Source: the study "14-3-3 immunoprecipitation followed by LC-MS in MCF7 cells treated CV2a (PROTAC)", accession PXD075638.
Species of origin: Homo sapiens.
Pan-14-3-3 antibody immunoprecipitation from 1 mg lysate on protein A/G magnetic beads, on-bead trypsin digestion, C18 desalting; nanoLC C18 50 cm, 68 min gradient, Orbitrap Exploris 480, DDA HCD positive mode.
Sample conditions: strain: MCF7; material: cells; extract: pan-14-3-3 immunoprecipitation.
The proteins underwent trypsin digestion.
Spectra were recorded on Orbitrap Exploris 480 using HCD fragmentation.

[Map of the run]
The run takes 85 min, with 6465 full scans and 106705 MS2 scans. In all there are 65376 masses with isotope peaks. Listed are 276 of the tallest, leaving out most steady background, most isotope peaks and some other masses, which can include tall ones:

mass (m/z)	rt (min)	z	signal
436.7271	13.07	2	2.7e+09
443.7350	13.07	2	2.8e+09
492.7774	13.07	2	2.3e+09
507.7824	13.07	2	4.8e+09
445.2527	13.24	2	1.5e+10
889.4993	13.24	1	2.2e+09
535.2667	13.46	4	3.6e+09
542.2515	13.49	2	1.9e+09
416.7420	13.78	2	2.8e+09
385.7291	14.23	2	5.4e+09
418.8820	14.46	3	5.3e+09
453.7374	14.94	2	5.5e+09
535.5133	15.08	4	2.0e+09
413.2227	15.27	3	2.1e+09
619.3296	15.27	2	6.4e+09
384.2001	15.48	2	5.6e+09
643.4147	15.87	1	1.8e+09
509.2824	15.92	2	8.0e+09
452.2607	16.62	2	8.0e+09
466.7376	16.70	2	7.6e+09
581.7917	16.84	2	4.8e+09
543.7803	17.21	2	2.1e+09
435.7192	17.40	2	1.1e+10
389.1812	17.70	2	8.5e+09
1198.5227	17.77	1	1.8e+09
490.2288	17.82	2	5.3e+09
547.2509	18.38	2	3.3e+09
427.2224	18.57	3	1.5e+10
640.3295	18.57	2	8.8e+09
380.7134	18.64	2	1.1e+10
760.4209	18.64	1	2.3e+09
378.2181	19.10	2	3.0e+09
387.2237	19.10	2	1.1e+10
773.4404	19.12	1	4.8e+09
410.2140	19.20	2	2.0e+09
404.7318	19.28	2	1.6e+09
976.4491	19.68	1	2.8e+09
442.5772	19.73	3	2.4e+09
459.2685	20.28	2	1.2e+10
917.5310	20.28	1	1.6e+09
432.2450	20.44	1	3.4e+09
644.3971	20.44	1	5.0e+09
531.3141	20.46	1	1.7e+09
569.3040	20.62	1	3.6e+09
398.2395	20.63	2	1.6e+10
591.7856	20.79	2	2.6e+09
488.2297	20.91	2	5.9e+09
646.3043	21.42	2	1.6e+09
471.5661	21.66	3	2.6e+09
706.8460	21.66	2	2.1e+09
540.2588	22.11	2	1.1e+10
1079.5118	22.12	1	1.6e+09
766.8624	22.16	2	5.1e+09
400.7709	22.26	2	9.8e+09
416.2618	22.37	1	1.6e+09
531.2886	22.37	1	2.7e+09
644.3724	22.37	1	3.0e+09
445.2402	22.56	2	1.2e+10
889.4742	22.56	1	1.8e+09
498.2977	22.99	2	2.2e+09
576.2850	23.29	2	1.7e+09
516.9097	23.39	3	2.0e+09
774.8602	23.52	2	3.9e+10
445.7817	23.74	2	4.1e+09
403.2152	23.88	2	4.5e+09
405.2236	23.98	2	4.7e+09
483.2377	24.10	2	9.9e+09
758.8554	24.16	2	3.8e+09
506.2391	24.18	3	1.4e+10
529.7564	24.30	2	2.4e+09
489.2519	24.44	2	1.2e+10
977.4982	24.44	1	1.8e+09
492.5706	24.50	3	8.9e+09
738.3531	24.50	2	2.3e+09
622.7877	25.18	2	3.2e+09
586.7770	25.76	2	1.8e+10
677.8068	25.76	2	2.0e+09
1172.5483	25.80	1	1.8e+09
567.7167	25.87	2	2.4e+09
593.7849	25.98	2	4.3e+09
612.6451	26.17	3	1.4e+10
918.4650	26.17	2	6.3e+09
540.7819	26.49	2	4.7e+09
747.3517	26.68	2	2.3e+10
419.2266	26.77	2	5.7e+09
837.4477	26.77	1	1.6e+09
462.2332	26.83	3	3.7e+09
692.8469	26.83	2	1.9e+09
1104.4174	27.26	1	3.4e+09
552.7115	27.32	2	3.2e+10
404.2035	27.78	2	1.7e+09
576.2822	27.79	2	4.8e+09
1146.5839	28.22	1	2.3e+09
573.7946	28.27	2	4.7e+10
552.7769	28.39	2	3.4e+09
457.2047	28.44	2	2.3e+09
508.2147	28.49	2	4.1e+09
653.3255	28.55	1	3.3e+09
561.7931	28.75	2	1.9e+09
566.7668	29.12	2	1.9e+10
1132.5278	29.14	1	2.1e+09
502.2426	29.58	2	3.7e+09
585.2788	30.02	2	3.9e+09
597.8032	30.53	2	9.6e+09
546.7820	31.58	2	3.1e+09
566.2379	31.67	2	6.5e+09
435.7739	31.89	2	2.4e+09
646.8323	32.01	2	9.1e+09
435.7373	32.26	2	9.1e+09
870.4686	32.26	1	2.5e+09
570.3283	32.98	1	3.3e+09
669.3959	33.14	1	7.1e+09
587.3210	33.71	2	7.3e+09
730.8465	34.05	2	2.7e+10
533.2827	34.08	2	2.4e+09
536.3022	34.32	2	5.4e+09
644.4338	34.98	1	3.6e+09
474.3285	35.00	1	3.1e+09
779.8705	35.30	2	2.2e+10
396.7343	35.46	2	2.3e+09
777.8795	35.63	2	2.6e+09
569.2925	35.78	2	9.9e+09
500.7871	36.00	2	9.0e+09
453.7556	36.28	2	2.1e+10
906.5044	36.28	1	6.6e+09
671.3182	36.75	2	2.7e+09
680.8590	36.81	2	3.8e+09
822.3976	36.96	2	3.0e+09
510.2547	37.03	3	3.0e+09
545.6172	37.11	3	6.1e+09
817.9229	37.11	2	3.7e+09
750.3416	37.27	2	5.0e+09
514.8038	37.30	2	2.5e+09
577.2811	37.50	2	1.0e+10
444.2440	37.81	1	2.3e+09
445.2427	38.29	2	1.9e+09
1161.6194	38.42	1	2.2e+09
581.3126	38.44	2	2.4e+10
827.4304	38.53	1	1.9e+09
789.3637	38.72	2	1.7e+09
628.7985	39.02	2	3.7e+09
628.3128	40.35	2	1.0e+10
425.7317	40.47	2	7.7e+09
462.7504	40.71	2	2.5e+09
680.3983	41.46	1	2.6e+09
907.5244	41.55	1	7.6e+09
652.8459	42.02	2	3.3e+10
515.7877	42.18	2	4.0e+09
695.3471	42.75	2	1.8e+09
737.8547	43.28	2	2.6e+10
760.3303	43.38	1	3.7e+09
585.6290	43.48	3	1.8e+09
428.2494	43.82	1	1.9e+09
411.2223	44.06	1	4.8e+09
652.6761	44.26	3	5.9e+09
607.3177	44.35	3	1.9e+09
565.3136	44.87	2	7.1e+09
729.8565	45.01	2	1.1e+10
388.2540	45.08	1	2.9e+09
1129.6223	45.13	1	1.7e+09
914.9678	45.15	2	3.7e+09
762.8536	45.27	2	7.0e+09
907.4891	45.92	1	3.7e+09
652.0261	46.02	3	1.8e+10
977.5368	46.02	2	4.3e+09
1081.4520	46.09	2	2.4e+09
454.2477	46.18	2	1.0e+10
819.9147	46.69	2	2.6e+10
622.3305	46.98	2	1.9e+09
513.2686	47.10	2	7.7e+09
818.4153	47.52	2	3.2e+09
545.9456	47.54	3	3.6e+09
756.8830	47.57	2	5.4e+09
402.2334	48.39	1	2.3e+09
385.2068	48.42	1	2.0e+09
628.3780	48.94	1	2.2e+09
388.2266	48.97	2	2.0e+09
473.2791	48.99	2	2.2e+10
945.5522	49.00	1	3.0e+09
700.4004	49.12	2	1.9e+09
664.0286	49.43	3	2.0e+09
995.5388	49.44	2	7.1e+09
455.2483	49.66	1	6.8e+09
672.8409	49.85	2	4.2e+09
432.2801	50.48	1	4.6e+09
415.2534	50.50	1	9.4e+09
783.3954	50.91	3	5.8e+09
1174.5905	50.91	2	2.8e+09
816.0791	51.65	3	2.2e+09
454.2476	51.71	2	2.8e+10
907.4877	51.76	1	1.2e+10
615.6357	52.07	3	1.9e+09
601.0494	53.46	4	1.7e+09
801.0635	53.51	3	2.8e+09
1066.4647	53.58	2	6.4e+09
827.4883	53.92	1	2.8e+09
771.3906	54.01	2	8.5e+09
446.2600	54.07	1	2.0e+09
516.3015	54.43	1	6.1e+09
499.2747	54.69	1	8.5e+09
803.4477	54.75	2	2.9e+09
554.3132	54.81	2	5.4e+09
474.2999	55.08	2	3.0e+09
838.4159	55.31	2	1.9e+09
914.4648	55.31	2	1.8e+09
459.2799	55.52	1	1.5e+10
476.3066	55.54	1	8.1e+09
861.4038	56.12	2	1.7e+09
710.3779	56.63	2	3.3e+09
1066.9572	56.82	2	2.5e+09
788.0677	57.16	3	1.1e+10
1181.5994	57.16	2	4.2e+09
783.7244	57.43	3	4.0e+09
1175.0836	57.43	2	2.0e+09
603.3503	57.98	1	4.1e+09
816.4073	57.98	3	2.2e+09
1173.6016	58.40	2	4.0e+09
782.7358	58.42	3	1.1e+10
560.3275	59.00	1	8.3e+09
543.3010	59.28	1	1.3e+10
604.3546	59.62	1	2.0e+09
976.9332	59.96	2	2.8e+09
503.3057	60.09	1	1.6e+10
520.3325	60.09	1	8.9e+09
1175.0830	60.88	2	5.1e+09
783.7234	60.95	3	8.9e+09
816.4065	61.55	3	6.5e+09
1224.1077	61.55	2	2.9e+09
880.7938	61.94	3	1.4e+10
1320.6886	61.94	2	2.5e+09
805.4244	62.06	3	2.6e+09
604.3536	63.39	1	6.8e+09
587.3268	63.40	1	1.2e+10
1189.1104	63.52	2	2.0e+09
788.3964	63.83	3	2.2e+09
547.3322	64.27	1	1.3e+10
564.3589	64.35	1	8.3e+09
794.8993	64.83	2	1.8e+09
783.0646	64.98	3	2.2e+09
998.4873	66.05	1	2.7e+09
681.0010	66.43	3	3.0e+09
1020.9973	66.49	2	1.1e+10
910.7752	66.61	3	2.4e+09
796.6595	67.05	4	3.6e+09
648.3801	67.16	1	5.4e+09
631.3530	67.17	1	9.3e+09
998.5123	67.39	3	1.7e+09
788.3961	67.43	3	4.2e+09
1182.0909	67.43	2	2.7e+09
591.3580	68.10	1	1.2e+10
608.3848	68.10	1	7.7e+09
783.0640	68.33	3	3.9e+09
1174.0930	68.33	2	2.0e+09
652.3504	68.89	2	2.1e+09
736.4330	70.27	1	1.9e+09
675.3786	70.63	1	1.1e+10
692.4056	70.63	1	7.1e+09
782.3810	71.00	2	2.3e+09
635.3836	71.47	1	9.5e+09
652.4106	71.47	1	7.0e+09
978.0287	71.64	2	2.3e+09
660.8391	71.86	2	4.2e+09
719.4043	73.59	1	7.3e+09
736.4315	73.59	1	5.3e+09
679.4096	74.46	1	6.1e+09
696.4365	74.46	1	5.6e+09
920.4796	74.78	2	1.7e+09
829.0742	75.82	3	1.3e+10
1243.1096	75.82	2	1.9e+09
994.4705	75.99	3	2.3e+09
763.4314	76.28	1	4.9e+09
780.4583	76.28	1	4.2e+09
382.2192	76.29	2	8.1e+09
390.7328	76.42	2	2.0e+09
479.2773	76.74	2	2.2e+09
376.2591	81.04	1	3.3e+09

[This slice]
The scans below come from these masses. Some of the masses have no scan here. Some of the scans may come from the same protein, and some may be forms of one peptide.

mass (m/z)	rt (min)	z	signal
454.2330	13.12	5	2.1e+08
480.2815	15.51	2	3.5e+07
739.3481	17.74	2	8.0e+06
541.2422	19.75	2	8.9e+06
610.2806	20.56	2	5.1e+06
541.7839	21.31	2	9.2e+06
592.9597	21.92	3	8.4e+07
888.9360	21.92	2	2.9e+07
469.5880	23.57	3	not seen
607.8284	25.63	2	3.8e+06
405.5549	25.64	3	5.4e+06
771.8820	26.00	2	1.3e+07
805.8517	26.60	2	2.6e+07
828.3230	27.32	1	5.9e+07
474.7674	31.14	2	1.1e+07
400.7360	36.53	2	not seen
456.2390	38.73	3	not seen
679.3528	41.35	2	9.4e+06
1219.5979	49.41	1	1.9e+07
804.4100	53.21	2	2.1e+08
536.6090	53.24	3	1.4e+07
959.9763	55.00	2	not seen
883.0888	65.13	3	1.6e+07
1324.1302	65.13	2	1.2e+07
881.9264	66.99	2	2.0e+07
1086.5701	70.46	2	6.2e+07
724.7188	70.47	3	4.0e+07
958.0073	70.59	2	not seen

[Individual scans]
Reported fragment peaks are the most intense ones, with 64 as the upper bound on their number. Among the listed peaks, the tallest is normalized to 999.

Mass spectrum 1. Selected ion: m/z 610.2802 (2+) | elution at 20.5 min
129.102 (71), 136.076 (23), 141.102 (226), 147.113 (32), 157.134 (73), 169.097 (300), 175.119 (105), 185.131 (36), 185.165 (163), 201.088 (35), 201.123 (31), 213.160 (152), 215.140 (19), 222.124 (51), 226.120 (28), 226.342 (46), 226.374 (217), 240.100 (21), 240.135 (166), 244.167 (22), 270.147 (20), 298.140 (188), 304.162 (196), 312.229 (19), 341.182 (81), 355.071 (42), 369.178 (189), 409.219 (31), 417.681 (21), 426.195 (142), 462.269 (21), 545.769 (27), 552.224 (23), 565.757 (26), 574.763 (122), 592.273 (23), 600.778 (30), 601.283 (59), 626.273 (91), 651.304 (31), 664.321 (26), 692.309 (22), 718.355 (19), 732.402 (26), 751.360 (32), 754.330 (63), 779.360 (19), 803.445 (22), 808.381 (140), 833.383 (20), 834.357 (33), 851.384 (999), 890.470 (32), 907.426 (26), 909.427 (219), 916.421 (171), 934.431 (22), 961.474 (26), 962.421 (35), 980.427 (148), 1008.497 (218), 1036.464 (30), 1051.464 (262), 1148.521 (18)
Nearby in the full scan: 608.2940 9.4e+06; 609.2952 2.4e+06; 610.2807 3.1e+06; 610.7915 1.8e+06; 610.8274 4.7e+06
Matches:
- APAEPQGC[Carbamidomethyl]SFR (99%)
Explained peaks: y7 at 851.384, b2 at 169.097, y9 at 1051.464, a2 at 141.102, b4 at 369.178, internal PAE at 298.140, b3 at 240.135, y8 at 980.427, y7^2 at 426.195, y10^2 at 574.763, y1 at 175.119, y5 at 626.273, a4 at 341.182, y6 at 754.330, b3-18 at 222.124, y8-18 at 962.421, internal AE at 201.088, y7-17 at 834.357, y3 at 409.219, internal PQ at 226.120, y10-18^2 at 565.757, y4-17 at 552.224, y7-17^2 at 417.681, y10 at 1148.521

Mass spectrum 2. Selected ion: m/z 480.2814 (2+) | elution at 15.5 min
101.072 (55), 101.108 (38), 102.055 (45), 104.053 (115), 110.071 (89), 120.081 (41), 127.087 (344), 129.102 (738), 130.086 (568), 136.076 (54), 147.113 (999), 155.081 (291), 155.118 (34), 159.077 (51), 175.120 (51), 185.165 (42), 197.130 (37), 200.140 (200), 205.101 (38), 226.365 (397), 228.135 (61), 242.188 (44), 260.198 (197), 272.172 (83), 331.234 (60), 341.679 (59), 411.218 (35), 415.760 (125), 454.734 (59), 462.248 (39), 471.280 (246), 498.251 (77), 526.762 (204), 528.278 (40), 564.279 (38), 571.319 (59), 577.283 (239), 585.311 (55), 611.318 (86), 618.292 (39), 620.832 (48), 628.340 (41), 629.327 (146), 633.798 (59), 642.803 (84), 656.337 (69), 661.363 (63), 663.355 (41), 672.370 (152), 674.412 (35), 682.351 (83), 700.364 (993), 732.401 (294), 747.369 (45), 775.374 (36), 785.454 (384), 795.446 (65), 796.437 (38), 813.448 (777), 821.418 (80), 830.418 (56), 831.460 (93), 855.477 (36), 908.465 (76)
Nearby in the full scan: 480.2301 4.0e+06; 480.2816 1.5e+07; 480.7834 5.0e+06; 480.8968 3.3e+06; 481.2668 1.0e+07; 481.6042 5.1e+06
Matches:
- ERELTALK (99%)
Explained peaks: y1 at 147.113, b6 at 700.364, b7 at 813.448, y1-18 at 129.102, y1-17 at 130.086, a7 at 785.454, p-18^2 at 471.280, y2 at 260.198, a6 at 672.370, b5 at 629.327, y7^2 at 415.760, b5-18 at 611.318, b6-18 at 682.351, y3 at 331.234, b6-18^2 at 341.679, a1 at 102.055, y2-18 at 242.188, b4 at 528.278, imm K at 101.108, y6 at 674.412

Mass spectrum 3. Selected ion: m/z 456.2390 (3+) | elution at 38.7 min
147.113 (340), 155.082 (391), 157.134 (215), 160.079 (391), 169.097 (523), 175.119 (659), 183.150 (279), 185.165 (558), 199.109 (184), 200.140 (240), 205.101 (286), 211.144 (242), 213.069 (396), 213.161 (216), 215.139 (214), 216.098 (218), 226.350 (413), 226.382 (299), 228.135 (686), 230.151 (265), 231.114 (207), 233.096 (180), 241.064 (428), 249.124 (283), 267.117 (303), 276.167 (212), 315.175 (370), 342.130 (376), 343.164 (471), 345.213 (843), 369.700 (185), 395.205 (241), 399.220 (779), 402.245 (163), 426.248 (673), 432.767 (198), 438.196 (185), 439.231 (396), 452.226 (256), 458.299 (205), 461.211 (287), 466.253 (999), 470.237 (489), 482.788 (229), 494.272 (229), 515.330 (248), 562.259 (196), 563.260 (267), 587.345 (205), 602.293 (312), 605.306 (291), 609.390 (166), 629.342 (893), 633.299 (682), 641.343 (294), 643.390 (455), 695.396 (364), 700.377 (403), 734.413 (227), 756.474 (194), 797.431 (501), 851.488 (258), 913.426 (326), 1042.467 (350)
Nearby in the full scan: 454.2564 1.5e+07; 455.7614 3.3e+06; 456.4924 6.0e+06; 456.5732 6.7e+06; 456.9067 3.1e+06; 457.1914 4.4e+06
Matches:
- REPSYFEIPTK (99%)
Explained peaks: y3 at 345.213, b5 at 633.299, b4 at 470.237, y1 at 147.113, b10-17^2 at 602.293, a5 at 605.306, y2-18 at 230.151, b4-18 at 452.226, y6 at 734.413, y5 at 587.345, y4 at 458.299

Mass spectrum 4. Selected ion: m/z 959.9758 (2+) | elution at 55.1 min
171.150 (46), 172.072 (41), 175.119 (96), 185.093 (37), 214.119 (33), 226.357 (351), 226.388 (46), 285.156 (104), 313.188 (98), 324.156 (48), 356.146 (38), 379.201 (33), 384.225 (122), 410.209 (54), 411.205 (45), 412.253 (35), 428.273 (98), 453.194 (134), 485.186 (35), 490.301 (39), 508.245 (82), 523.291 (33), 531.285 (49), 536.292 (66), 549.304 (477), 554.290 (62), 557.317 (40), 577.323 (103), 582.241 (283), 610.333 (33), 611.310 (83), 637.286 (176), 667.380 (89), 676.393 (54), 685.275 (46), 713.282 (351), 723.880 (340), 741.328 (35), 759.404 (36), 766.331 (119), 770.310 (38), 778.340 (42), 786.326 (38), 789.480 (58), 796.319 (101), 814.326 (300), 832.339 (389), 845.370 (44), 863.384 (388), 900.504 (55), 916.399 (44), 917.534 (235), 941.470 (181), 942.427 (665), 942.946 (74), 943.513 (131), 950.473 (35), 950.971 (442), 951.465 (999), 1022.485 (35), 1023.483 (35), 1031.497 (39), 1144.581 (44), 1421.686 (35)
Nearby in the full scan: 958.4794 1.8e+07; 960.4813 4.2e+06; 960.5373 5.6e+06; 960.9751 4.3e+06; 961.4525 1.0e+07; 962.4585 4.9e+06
Matches:
- QTQDWVLQSFEEPRR (90%)
Explained peaks: p-17^2 at 951.465, p-18^2 at 950.971, y11^2 at 723.880, y3 at 428.273, y1 at 175.119, y9-17 at 1144.581, y4 at 557.317, y8-17 at 1031.497, internal EEP at 356.146, b6-17 at 741.328

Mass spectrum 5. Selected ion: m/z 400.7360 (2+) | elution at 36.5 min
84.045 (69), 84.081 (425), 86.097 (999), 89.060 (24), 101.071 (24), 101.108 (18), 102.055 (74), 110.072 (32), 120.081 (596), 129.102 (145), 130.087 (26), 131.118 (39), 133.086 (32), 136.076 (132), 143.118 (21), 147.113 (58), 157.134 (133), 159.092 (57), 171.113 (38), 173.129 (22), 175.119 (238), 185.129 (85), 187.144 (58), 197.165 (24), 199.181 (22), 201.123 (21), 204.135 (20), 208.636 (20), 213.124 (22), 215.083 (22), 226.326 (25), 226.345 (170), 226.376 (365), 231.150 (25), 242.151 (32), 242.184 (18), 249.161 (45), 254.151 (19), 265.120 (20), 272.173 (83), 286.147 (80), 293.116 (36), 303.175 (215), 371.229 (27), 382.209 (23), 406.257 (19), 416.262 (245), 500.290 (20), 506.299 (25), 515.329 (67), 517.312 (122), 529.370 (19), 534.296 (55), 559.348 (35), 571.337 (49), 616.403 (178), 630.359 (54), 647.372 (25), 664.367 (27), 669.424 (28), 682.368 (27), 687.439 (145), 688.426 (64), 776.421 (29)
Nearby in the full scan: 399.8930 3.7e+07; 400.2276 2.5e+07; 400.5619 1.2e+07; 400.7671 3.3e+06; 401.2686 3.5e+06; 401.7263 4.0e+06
Matches:
- LGDVIQR (75%)
- another sequence or form (25%)
Explained peaks: imm L/I at 86.097, y3 at 416.262, y1 at 175.119, y2 at 303.175, y2-17 at 286.147, imm Q-17 at 84.045, y4 at 515.329, y5 at 630.359, b2 at 171.113, imm Q at 101.071, a2 at 143.118

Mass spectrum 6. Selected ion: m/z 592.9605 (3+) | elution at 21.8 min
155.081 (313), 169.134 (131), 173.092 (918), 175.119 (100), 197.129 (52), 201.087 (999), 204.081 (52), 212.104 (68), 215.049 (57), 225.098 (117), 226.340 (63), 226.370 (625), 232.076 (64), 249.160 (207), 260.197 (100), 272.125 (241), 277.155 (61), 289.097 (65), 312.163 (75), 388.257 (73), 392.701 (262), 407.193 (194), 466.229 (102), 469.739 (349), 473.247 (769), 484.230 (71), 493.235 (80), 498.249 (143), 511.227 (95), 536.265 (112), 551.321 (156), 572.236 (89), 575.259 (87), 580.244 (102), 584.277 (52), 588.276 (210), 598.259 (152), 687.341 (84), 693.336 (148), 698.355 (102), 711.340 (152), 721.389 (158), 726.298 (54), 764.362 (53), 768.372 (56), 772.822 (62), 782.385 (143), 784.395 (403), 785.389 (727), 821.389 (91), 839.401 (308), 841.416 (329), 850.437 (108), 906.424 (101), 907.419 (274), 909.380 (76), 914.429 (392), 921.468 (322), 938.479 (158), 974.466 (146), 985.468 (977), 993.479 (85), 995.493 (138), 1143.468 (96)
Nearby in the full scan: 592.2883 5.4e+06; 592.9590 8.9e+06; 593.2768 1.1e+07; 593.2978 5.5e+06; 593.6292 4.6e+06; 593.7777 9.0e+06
Matches:
- SHSQASLAGPGPVDPSNR (99%)
Explained peaks: y4 at 473.247, y7 at 784.395, y9^2 at 469.739, y8 at 841.416, b9 at 839.401, y7^2 at 392.701, y5 at 588.276, b6 at 598.259, b7 at 711.340, b7-18 at 693.336, y10^2 at 498.249, b8 at 782.385, y10 at 995.493, b2 at 225.098, internal PGPVD at 466.229, b6-18 at 580.244, y1 at 175.119, b5 at 511.227, b9-18 at 821.389, b11 at 993.479, y6 at 687.341, internal GPG at 212.104, y16-17^2 at 768.372, b8-18 at 764.362
Further peaks fit a co-eluting peptide: AEAESM[Oxidation]YQIK (2+), giving b2 at 201.087, y2 at 260.197, b3 at 272.125, y3 at 388.257, y4 at 551.321, y5 at 698.355, y6 at 785.389, y7 at 914.429, y8 at 985.468

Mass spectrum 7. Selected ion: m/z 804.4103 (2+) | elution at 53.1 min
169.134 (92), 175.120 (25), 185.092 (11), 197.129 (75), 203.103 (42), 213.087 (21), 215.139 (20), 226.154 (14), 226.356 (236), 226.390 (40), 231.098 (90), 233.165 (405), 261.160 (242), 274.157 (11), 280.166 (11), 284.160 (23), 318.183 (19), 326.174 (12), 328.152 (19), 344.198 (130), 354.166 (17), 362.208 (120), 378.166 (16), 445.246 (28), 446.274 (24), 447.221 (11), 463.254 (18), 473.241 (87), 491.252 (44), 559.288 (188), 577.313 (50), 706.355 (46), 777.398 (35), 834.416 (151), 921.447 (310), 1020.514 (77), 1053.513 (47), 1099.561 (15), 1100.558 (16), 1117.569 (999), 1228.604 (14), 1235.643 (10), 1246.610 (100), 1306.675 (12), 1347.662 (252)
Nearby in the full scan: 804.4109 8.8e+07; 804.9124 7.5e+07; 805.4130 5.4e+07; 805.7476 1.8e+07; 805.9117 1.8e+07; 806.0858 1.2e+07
Matches:
- FITEPVSGAEMGTLR (99%)
Explained peaks: y11 at 1117.569, a2 at 233.165, y9 at 921.447, y13 at 1347.662, b2 at 261.160, y11^2 at 559.288, y8 at 834.416, b3-18 at 344.198, b3 at 362.208, y12 at 1246.610, internal PV-28 at 169.134, internal TE at 231.098, b4-18 at 473.241, y10 at 1020.514, internal PV at 197.129, y5 at 577.313, y6 at 706.355, b4 at 491.252, internal TE-28 at 203.103, y7 at 777.398, y1 at 175.120, y4 at 446.274, internal PVS at 284.160, internal TE-18 at 213.087, internal IT at 215.139, internal TEP at 328.152, a4 at 463.254, y11-18 iso1 at 1100.558, y11-18 at 1099.561, y12-18 at 1228.604, internal EPV at 326.174

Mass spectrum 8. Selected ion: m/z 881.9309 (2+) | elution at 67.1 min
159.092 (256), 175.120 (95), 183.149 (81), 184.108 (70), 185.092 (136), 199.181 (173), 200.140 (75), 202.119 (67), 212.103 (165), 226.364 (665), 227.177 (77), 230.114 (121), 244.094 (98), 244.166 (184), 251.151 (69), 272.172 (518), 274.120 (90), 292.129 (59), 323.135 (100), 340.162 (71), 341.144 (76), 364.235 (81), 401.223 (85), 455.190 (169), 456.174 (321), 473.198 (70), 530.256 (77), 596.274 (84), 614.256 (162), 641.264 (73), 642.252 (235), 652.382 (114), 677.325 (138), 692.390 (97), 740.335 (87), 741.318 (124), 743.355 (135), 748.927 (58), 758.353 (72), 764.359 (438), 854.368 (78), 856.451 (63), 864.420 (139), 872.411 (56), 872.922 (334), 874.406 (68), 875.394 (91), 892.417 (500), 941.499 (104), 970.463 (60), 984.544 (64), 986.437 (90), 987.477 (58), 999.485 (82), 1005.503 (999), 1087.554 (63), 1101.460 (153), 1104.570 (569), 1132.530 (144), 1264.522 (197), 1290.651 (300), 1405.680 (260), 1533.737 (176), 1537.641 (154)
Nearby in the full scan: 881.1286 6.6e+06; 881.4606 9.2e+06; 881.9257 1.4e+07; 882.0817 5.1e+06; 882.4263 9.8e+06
Matches:
- QTQDWVLQSFEEPR (90%)
Explained peaks: y8 at 1005.503, y9 at 1104.570, y2 at 272.172, y7 at 892.417, y6 at 764.359, p-18^2 at 872.922, b4-17 at 456.174, y10 at 1290.651, y11 at 1405.680, imm W at 159.092, b5-17 at 642.252, y12 at 1533.737, b4-18 at 455.190, b2-18 at 212.103, y5 at 677.325, b6-17 at 741.318, b2 at 230.114, internal QD at 244.094, y1 at 175.120, y7-17 at 875.394, b6-18 at 740.335, b8 at 999.485, y4 at 530.256, b3-17 at 341.144, b5-18 at 641.264, b6 at 758.353, b3-18 at 340.162, b4 at 473.198, y7-18 at 874.406, a2 at 202.119, y9-17 at 1087.554
Further peaks fit a co-eluting peptide: LISWYDNEFGYSNR (2+), giving b2 at 227.177, y8 at 986.437, y9 at 1101.460, y10 at 1264.522, y12 at 1537.641

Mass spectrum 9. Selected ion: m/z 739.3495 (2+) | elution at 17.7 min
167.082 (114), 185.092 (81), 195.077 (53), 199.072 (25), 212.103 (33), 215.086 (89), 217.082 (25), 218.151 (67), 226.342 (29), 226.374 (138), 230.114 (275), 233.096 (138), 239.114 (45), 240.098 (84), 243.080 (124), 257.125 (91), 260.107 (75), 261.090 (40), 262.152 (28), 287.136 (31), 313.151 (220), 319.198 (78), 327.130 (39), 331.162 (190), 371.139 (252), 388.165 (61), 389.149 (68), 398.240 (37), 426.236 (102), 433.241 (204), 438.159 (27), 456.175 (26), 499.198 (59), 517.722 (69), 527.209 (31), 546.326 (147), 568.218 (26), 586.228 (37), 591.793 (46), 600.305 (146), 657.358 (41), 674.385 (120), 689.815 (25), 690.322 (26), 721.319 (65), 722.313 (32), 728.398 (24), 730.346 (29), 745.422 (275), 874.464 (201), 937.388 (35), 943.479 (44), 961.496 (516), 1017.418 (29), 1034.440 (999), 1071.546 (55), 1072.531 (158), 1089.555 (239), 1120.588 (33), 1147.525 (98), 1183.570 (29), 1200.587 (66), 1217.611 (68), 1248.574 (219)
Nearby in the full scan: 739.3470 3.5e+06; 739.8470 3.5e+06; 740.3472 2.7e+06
Matches:
- EMQQSEAQINTAK (99%)
Explained peaks: y9 at 961.496, y7 at 745.422, b3-18 at 371.139, y10 at 1089.555, y4 at 433.241, y8 at 874.464, y10-17 at 1072.531, y5 at 546.326, y11-18^2 at 600.305, a2 at 233.096, b2-18 at 243.080, y6 at 674.385, internal QQ at 257.125, y3 at 319.198, internal MQ at 260.107, y11 at 1217.611, b3 at 389.149, y2 at 218.151, y11-17 at 1200.587, internal MQQ at 388.165, b4-18 at 499.198, y10-18 at 1071.546, y9-18 at 943.479, y6-17 at 657.358, b2 at 261.090, b5-18 at 586.228, internal NTA at 287.136, p-18^2 at 730.346, internal SE-18 at 199.072, internal SE at 217.082, y7-17 at 728.398

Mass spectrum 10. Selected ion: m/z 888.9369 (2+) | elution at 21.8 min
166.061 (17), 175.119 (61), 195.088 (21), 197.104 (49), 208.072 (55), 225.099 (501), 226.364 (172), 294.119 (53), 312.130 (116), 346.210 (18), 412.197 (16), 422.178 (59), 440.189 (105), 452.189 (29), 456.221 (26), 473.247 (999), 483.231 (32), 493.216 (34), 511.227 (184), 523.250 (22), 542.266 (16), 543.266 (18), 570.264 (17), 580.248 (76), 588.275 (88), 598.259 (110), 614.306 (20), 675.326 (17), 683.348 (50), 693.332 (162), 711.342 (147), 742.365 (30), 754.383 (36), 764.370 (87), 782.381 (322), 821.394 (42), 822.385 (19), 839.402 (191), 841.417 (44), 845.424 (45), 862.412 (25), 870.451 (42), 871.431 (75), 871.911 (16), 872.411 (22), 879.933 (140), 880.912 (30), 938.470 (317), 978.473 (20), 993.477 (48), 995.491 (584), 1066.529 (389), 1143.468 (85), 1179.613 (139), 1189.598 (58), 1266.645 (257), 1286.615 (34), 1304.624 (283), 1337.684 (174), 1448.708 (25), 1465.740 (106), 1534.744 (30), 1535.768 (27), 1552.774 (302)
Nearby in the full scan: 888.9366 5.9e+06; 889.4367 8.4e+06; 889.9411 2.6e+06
The same neutral mass as scan 6, in a different charge state and at about the same time. Shared peaks include that scan's b8, b9, b11, y1, y4, y5, y8 and y10.
Matches:
- SHSQASLAGPGPVDPSNR (99%)
Explained peaks: y4 at 473.247, y10 at 995.491, b2 at 225.099, y11 at 1066.529, b8 at 782.381, y9 at 938.470, y16 at 1552.774, b14 at 1304.624, y13 at 1266.645, b9 at 839.402, b5 at 511.227, y14 at 1337.684, b7-18 at 693.332, b7 at 711.342, p-18^2 at 879.933, y12 at 1179.613, b3 at 312.130, b6 at 598.259, y15 at 1465.740, b4 at 440.189, y5 at 588.275, b8-18 at 764.370, b6-18 at 580.248, y1 at 175.119, b4-18 at 422.178, b13 at 1189.598, b3-18 at 294.119, a7 at 683.348, a2 at 197.104, b11 at 993.477, y17^2 at 845.424, y8 at 841.417, b9-18 at 821.394, a8 at 754.383, b5-18 at 493.216, b14-18 at 1286.615, a5 at 483.231, y4-17 at 456.221, y15-17 at 1448.708, y10-17 at 978.473, y5-18 at 570.264, a4 at 412.197

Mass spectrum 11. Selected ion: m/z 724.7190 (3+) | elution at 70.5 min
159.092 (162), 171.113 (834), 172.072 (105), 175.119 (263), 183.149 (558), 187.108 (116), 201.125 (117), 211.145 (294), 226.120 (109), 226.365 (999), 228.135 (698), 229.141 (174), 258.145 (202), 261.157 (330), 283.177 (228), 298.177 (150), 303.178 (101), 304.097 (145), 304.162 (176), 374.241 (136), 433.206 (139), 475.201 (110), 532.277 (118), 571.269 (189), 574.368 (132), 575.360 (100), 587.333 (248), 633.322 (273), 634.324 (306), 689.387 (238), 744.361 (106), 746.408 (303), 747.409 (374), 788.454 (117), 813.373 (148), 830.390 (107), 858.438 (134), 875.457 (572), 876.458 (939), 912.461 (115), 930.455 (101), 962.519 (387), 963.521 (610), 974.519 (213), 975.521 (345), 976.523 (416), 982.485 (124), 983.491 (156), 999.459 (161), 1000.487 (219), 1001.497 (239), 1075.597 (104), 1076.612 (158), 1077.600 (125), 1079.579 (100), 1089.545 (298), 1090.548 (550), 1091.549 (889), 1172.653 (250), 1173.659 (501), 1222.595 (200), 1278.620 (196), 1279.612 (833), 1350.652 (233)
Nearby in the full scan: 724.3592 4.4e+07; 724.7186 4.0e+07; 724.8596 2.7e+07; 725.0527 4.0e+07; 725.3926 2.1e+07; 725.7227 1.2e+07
Matches:
- VASPGSTIDTAPLSSVDSLINK (90%)
Explained peaks: b2 at 171.113, y9 at 962.519, y2 at 261.157, y11 at 1172.653, b11 iso1 at 1001.497, y6 at 689.387, b11 at 1000.487, b3 at 258.145, y3 at 374.241, b11-18 at 982.485, y7 at 788.454, y10 at 1075.597
Further peaks fit a co-eluting peptide: VAGMDVELTVEER (2+), giving y1 at 175.119, b3 at 228.135, y2 at 304.162, y3 at 433.206, y4 at 532.277, y5 at 633.322, y6 at 746.408, y8 at 974.519, y9 at 1089.545

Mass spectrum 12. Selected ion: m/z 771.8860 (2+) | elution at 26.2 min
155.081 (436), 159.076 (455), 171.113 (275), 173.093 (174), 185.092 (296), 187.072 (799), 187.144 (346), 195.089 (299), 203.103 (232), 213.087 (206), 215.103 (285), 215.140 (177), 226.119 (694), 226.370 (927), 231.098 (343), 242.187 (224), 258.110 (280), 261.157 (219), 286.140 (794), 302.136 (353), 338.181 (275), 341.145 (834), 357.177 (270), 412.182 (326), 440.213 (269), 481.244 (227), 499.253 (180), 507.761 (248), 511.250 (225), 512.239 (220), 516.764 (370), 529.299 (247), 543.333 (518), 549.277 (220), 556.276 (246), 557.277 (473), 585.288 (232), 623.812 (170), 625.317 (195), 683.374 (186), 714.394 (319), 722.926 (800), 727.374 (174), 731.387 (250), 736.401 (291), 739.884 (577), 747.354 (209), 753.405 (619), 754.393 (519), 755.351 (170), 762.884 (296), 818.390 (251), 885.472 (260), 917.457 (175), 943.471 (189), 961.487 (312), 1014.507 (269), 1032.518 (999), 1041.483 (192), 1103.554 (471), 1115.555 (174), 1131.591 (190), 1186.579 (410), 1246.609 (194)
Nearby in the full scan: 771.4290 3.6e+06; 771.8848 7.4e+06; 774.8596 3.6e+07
Matches:
- HGLETQVM[Oxidation]ELQNK (90%)
Explained peaks: p-64^2 at 739.884, b2 at 195.089, p-18^2 at 762.884, b9-18^2 at 512.239, y2 at 261.157, b9 at 1041.483

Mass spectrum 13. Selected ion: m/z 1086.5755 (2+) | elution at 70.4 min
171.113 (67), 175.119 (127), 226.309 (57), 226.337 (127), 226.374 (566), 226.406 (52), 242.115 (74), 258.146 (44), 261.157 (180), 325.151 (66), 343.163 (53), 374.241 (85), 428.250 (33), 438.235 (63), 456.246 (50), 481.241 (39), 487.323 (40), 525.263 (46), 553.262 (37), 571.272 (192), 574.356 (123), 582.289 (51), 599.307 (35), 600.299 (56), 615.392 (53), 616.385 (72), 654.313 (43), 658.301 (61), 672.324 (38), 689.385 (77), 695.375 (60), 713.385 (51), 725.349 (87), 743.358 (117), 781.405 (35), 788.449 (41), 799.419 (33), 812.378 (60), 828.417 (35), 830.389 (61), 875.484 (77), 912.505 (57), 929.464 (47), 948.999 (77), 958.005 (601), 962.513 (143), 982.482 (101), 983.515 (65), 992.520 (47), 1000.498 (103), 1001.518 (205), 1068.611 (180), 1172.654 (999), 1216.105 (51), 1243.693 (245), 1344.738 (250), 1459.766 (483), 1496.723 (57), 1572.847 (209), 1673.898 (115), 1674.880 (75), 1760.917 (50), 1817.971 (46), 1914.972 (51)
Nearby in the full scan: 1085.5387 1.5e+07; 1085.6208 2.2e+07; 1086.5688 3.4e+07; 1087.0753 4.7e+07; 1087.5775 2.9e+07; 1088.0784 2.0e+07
Same neutral mass as scan 11, at another charge and at about the same time. Shared peaks include scan 11's b3, b11, y2, y3, y6, y7, y9 and y11.
Matches:
- VASPGSTIDTAPLSSVDSLINK (99%)
Explained peaks: y11 at 1172.654, y19^2 at 958.005, y14 at 1459.766, y13 at 1344.738, y12 at 1243.693, y15 at 1572.847, y20^2 at 1001.518, internal PGSTID at 571.272, y2 at 261.157, y9 at 962.513, y5 at 574.356, y16 at 1673.898, b11 at 1000.498, b11-18 at 982.482, y3 at 374.241, y19-18^2 at 948.999, y8 at 875.484, y6 at 689.385, internal SPG at 242.115, b2 at 171.113, b8-18 at 695.375, b7 at 600.299, internal PGST at 343.163, b7-18 at 582.289, b8 at 713.385, y17 at 1760.917, internal PGSTI at 456.246, b10 at 929.464, y20-18^2 at 992.520, y18 at 1817.971, b3 at 258.146, y7 at 788.449, y4 at 487.323, b6-18 at 481.241, internal PLSSVD at 599.307, b9 at 828.417, internal SLIN at 428.250

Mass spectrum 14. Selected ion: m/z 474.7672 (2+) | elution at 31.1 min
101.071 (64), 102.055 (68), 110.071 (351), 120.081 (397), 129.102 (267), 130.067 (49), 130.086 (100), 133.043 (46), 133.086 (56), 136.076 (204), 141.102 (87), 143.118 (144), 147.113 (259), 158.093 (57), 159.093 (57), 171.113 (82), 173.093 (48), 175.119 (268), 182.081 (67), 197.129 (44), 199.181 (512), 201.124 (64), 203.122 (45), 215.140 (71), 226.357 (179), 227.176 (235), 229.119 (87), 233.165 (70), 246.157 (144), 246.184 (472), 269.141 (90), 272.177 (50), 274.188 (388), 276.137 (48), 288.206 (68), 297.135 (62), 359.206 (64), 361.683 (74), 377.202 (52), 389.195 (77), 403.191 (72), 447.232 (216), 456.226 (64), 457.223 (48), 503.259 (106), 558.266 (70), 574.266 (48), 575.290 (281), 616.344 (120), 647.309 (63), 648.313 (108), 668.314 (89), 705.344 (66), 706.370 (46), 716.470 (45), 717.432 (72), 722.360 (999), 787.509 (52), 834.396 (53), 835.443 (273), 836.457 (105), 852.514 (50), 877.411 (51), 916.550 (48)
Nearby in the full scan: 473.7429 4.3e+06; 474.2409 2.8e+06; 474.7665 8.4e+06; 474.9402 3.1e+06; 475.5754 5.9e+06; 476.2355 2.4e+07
Matches:
- ILFQNTGR (99%)
Explained peaks: y6 at 722.360, a2 at 199.181, imm F at 120.081, y5 at 575.290, y7 at 835.443, y1 at 175.119, b2 at 227.176, y4 at 447.232, b5 at 616.344, internal LFQN at 503.259, y6^2 at 361.683, y5-17 at 558.266, imm Q at 101.071, y1-17 at 158.093, internal FQ at 276.137

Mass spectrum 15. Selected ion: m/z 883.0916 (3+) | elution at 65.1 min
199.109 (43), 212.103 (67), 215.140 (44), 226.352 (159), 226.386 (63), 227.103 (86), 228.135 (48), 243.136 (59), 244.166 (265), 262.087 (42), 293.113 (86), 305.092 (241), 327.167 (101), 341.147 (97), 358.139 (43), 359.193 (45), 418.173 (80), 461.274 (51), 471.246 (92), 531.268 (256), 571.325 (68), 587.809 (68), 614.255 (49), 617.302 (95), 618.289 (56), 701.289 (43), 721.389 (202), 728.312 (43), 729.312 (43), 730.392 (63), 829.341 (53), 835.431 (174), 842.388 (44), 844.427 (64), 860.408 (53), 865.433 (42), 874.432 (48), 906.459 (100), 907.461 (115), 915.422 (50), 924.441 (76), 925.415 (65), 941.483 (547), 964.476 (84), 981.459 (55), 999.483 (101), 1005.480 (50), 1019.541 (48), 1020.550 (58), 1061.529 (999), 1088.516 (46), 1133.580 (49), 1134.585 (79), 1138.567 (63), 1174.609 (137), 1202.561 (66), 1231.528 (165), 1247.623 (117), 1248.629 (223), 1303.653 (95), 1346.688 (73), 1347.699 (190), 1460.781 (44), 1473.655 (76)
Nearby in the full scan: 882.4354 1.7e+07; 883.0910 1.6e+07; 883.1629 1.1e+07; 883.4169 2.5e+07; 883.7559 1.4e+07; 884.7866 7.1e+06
Matches:
- GANDQGASGALSSDLELPENPYSQVK (90%)
Explained peaks: y9 at 1061.529, y9^2 at 531.268, y6 at 721.389, y7 at 835.431, b14 at 1231.528, y10 at 1174.609, internal PEN at 341.147, y11 at 1303.653, internal DLEL at 471.246, y8 at 964.476, b16 at 1473.655, y10^2 at 587.809, b11-17 at 925.415, b10 at 829.341, y4 at 461.274, b7 at 614.255, b8 at 701.289, b4 at 358.139
Further peaks fit a co-eluting peptide: SGC[Carbamidomethyl]IVNNLAEFTVDPK (2+), giving y2 at 244.166, b3 at 305.092, y3 at 359.193, b4 at 418.173, y8 at 906.459, y9 at 1019.541, y10 at 1133.580, y11 at 1247.623

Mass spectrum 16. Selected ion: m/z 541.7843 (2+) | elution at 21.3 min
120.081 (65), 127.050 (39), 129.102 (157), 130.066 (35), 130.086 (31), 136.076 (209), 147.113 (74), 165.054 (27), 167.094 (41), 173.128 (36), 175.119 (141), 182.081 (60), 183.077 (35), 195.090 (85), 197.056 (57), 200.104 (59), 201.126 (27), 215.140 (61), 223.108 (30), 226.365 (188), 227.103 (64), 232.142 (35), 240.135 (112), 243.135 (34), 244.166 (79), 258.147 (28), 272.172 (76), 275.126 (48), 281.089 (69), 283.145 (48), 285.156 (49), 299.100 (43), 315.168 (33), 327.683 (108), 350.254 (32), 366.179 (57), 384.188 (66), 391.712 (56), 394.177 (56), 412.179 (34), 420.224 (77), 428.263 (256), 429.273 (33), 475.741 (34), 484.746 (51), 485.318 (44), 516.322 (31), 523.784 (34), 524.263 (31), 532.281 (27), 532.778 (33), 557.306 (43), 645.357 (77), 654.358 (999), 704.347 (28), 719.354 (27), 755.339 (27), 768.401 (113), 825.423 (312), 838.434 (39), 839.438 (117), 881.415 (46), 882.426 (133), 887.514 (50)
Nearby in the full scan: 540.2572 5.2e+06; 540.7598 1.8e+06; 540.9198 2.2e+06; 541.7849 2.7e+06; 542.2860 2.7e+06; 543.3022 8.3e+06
Matches:
- GSLGNPEPVGR (99%)
Explained peaks: y6 at 654.358, y8 at 825.423, y4 at 428.263, y1 at 175.119, y7 at 768.401, b3-18 at 240.135, y6^2 at 327.683, internal PE at 227.103, internal LGN at 285.156, y5 at 557.306, b2-18 at 127.050, internal SL-28 at 173.128, y2 at 232.142, b5-17 at 412.179, b4 at 315.168, p-18^2 at 532.778, b3 at 258.147, internal SL at 201.126

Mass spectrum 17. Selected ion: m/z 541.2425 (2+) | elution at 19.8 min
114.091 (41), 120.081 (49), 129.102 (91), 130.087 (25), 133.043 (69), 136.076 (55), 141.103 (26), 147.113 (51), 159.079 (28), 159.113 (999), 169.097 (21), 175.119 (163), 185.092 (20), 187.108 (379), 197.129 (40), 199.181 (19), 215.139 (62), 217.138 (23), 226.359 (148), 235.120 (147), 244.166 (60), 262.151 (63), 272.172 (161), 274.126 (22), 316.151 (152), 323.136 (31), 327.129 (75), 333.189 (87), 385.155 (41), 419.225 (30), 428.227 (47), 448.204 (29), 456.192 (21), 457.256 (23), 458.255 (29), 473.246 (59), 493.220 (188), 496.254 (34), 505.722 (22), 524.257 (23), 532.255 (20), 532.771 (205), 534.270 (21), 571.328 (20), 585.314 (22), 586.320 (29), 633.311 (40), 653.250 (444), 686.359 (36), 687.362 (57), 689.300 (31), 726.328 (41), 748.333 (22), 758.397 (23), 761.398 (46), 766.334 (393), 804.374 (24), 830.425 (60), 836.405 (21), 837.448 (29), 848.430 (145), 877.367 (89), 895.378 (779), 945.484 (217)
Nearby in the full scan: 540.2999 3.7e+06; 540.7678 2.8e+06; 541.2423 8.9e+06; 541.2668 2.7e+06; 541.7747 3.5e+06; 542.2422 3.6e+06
Matches:
- SVELC[Carbamidomethyl]C[Carbamidomethyl]ASR (99%)
Explained peaks: a2 at 159.113, y7 at 895.378, y5 at 653.250, y6 at 766.334, b2 at 187.108, y4 at 493.220, y1 at 175.119, b3 at 316.151, y7-18 at 877.367, y3 at 333.189, y5^2 at 327.129, imm C(cam) at 133.043, y2 at 262.151, b2-18 at 169.097

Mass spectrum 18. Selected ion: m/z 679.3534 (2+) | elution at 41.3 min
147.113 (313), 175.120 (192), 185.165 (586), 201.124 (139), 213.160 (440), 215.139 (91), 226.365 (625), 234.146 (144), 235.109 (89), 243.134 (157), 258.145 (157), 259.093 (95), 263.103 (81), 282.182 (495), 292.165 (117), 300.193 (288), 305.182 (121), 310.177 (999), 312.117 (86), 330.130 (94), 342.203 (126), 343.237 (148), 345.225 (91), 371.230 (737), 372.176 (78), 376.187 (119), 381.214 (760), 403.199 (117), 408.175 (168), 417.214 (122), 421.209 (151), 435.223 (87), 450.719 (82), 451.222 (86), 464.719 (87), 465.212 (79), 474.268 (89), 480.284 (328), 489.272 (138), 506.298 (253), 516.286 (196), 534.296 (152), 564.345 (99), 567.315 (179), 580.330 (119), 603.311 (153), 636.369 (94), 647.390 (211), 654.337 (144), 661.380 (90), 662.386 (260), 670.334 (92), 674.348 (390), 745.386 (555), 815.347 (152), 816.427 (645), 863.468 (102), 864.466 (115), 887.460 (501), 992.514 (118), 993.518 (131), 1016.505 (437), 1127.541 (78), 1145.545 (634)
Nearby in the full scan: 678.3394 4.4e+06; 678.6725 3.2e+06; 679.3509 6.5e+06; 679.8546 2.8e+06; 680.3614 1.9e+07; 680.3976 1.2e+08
Matches:
- VLEEAAAAEEGLR (99%)
Explained peaks: y8 at 816.427, y11 at 1145.545, a2 at 185.165, y7 at 745.386, y9 at 887.460, b2 at 213.160, y10 at 1016.505, y6 at 674.348, y1 at 175.120, y5 at 603.311, b3 at 342.203, internal EEA at 330.130, y3 at 345.225, y4 at 474.268, internal EEA-18 at 312.117, y11-18 at 1127.541, internal LEE at 372.176

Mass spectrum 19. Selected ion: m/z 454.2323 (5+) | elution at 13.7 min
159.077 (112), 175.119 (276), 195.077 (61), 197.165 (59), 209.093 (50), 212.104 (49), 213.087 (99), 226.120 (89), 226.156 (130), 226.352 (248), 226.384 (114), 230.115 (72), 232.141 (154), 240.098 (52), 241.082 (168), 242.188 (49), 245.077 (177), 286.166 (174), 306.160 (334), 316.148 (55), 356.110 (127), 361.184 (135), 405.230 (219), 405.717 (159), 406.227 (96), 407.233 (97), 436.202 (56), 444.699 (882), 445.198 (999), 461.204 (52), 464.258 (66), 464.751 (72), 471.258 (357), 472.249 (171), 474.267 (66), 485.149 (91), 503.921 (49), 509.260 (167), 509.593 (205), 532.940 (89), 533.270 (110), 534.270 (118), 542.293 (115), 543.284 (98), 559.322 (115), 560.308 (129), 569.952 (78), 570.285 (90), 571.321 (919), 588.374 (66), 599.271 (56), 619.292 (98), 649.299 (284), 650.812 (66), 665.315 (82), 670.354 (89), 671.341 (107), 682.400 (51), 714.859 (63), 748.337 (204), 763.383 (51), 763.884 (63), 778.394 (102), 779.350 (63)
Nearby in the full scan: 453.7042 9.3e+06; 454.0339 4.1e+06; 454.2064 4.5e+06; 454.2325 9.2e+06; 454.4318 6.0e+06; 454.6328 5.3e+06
Matches: no confident match

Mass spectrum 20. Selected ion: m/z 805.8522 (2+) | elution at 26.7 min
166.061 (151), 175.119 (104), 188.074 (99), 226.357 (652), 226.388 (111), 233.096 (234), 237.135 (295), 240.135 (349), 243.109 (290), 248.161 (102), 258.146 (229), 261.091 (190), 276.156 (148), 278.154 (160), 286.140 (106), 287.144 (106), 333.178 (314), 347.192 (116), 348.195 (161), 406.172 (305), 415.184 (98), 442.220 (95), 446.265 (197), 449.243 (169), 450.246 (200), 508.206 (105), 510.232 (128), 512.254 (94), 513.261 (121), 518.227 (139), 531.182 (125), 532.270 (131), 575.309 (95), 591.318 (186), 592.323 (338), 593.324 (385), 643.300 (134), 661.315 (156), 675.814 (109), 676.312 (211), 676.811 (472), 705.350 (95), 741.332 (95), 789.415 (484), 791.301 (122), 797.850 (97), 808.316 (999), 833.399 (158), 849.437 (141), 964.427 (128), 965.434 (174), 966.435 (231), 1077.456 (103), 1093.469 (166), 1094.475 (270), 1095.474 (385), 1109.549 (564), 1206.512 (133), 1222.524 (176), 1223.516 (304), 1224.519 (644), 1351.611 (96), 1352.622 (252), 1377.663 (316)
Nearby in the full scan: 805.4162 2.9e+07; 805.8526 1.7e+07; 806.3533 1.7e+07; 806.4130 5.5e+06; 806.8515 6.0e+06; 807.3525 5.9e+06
Matches:
- MEKEEMEEELGEK (99%)
Explained peaks: y3 at 333.178, a2 at 233.096, y2-18 at 258.146, y4 at 446.265, b2 at 261.091, y10 at 1222.524, y9 at 1093.469, y7 at 833.399, y2 at 276.156, b4 at 518.227, y8 at 964.427, y11^2 at 675.814, y5 at 575.309

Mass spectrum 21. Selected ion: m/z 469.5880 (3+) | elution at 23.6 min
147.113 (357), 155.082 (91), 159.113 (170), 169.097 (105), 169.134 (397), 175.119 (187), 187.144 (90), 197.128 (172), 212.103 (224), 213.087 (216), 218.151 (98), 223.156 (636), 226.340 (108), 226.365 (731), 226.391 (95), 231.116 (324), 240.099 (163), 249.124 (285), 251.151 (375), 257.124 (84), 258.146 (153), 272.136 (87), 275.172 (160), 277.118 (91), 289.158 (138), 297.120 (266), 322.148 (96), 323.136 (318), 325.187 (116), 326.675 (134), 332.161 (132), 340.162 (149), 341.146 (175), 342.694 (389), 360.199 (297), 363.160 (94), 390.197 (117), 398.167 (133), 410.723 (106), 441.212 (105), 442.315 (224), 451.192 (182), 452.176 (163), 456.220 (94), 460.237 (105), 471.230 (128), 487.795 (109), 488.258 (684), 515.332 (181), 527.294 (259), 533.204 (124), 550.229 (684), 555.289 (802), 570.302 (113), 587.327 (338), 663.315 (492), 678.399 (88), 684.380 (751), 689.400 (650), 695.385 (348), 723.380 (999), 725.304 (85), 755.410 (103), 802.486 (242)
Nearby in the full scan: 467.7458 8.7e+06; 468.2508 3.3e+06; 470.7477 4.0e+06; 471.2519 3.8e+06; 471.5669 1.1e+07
Matches:
- DRPSVPAPVQAGGR (99%)
Explained peaks: b7 at 723.380, b5 at 555.289, y7 at 684.380, y5 at 488.258, y7^2 at 342.694, a7 at 695.385, y6 at 587.327, y4 at 360.199, a5 at 527.294, y1 at 175.119, b6^2 at 326.675, y5-17 at 471.230, internal PVQ at 325.187, y6-17 at 570.302, b8^2 at 410.723, y8 at 755.410, b4 at 456.220, b2 at 272.136, internal QAG at 257.124

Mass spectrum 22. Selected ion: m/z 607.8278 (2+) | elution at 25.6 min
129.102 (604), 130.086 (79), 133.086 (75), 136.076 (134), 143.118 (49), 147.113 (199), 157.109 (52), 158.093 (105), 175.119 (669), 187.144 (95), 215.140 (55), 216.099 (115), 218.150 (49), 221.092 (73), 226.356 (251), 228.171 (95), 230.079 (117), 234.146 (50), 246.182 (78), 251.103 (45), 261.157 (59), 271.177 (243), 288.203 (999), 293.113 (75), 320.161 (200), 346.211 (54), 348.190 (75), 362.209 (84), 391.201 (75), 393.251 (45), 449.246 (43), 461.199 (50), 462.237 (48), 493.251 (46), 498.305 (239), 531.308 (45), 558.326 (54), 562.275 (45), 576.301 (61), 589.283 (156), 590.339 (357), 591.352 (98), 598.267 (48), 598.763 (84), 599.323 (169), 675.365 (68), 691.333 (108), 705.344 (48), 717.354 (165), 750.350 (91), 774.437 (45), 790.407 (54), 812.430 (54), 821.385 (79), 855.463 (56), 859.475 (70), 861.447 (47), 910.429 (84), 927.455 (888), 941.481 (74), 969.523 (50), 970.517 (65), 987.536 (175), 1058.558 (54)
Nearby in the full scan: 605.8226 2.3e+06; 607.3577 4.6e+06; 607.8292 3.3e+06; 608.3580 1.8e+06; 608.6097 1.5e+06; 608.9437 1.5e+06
Matches:
- RLLDQGEDLR (99%)
Explained peaks: y2 at 288.203, b8 at 927.455, y1 at 175.119, y2-17 at 271.177, b4 at 498.305, y6 at 717.354, y1-17 at 158.093, b8-17 at 910.429, b7 at 812.430, y9 at 1058.558, y1-18 at 157.109

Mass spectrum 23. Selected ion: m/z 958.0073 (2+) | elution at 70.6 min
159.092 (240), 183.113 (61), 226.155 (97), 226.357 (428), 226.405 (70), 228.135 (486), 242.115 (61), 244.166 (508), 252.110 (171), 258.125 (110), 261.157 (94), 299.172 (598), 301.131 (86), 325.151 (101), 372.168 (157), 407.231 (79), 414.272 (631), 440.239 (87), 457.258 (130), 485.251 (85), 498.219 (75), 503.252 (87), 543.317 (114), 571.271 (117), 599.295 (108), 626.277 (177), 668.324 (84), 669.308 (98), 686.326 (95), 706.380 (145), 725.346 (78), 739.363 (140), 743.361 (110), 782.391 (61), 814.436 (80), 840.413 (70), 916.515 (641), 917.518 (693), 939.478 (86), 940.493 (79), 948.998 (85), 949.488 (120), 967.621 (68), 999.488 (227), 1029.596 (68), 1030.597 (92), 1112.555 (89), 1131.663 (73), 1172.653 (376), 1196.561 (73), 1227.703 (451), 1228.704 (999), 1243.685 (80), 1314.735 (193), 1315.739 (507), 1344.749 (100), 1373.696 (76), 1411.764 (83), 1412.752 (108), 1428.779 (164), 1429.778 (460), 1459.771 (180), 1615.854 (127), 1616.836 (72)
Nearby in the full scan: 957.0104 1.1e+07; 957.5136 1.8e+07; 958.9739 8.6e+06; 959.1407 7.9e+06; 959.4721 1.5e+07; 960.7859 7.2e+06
Relative to scan 11, the neutral mass is about 257.14 Da lighter. Recurring here: scan 11's y2 and y11. Shifted by that mass: scan 11's b11 to 743.361 (b8 here).
Matches:
- PGSTIDTAPLSSVDSLINK (85%)
- another sequence or form (15%)
Explained peaks: y11 at 1172.653, y14 at 1459.771, p-17^2 at 949.488, b6 at 571.271, b8 at 743.361, b4-18 at 325.151, y13 at 1344.749, y2 at 261.157, p-18^2 at 948.998, y12 at 1243.685, b8-18 at 725.346, b9 at 840.413, b3 at 242.115

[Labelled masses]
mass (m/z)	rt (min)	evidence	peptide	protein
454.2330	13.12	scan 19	unknown	-
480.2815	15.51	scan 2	ERELTALK	CGN (or a close relative)
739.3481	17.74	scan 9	EMQQSEAQINTAK	DDX27
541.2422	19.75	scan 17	SVELC[Carbamidomethyl]C[Carbamidomethyl]ASR	CEP170B
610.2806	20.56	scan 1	APAEPQGC[Carbamidomethyl]SFR	CEP170B
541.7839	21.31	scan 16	GSLGNPEPVGR	CEP170B
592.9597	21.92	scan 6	SHSQASLAGPGPVDPSNR	CGN
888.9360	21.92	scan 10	SHSQASLAGPGPVDPSNR	CGN
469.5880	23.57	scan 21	DRPSVPAPVQAGGR	CEP170B
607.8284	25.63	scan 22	RLLDQGEDLR	CGN
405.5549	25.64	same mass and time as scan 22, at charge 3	RLLDQGEDLR	CGN
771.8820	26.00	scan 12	HGLETQVM[Oxidation]ELQNK	CGN
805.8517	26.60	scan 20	MEKEEMEEELGEK	CGN
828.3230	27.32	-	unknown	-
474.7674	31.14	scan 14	ILFQNTGR	CEP170B
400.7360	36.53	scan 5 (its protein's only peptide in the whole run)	LGDVIQR (uncertain)	MOS, if the peptide is right (rests on one peptide)
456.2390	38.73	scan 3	REPSYFEIPTK	CEP170B (or a close relative)
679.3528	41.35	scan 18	VLEEAAAAEEGLR	DAPK3
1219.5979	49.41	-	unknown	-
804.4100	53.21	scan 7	FITEPVSGAEMGTLR	CGN
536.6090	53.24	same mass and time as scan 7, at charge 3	FITEPVSGAEMGTLR	CGN
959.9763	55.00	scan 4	QTQDWVLQSFEEPRR	CGN
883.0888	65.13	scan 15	GANDQGASGALSSDLELPENPYSQVK	CGN
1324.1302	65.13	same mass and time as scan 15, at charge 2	GANDQGASGALSSDLELPENPYSQVK	CGN
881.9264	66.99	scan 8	QTQDWVLQSFEEPR	CGN
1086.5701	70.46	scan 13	VASPGSTIDTAPLSSVDSLINK	CGN
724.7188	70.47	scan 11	VASPGSTIDTAPLSSVDSLINK	CGN
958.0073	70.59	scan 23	PGSTIDTAPLSSVDSLINK	CGN

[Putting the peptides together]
- Scans 1, 3, 14, 16, 17 and 21: 6 peptides of Centrosomal protein of 170 kDa protein B (CEP170B, Q9Y4F5). These scans cover residues 210-231, 444-457, 1145-1155, 1199-1207 and 1460-1467 of its 1589 residues. 1 of the peptides could also come from a close relative.
- Scans 2, 4, 6, 7, 8, 10, 11, 12, 13, 15, 20, 22 and 23: 11 peptides of Cingulin (CGN, Q9P2M7). These scans cover residues 22-36, 84-109, 135-152, 163-184, 268-282, 429-451, 494-501 and 594-606 of its 1203 residues. 1 of the peptides could also come from a close relative.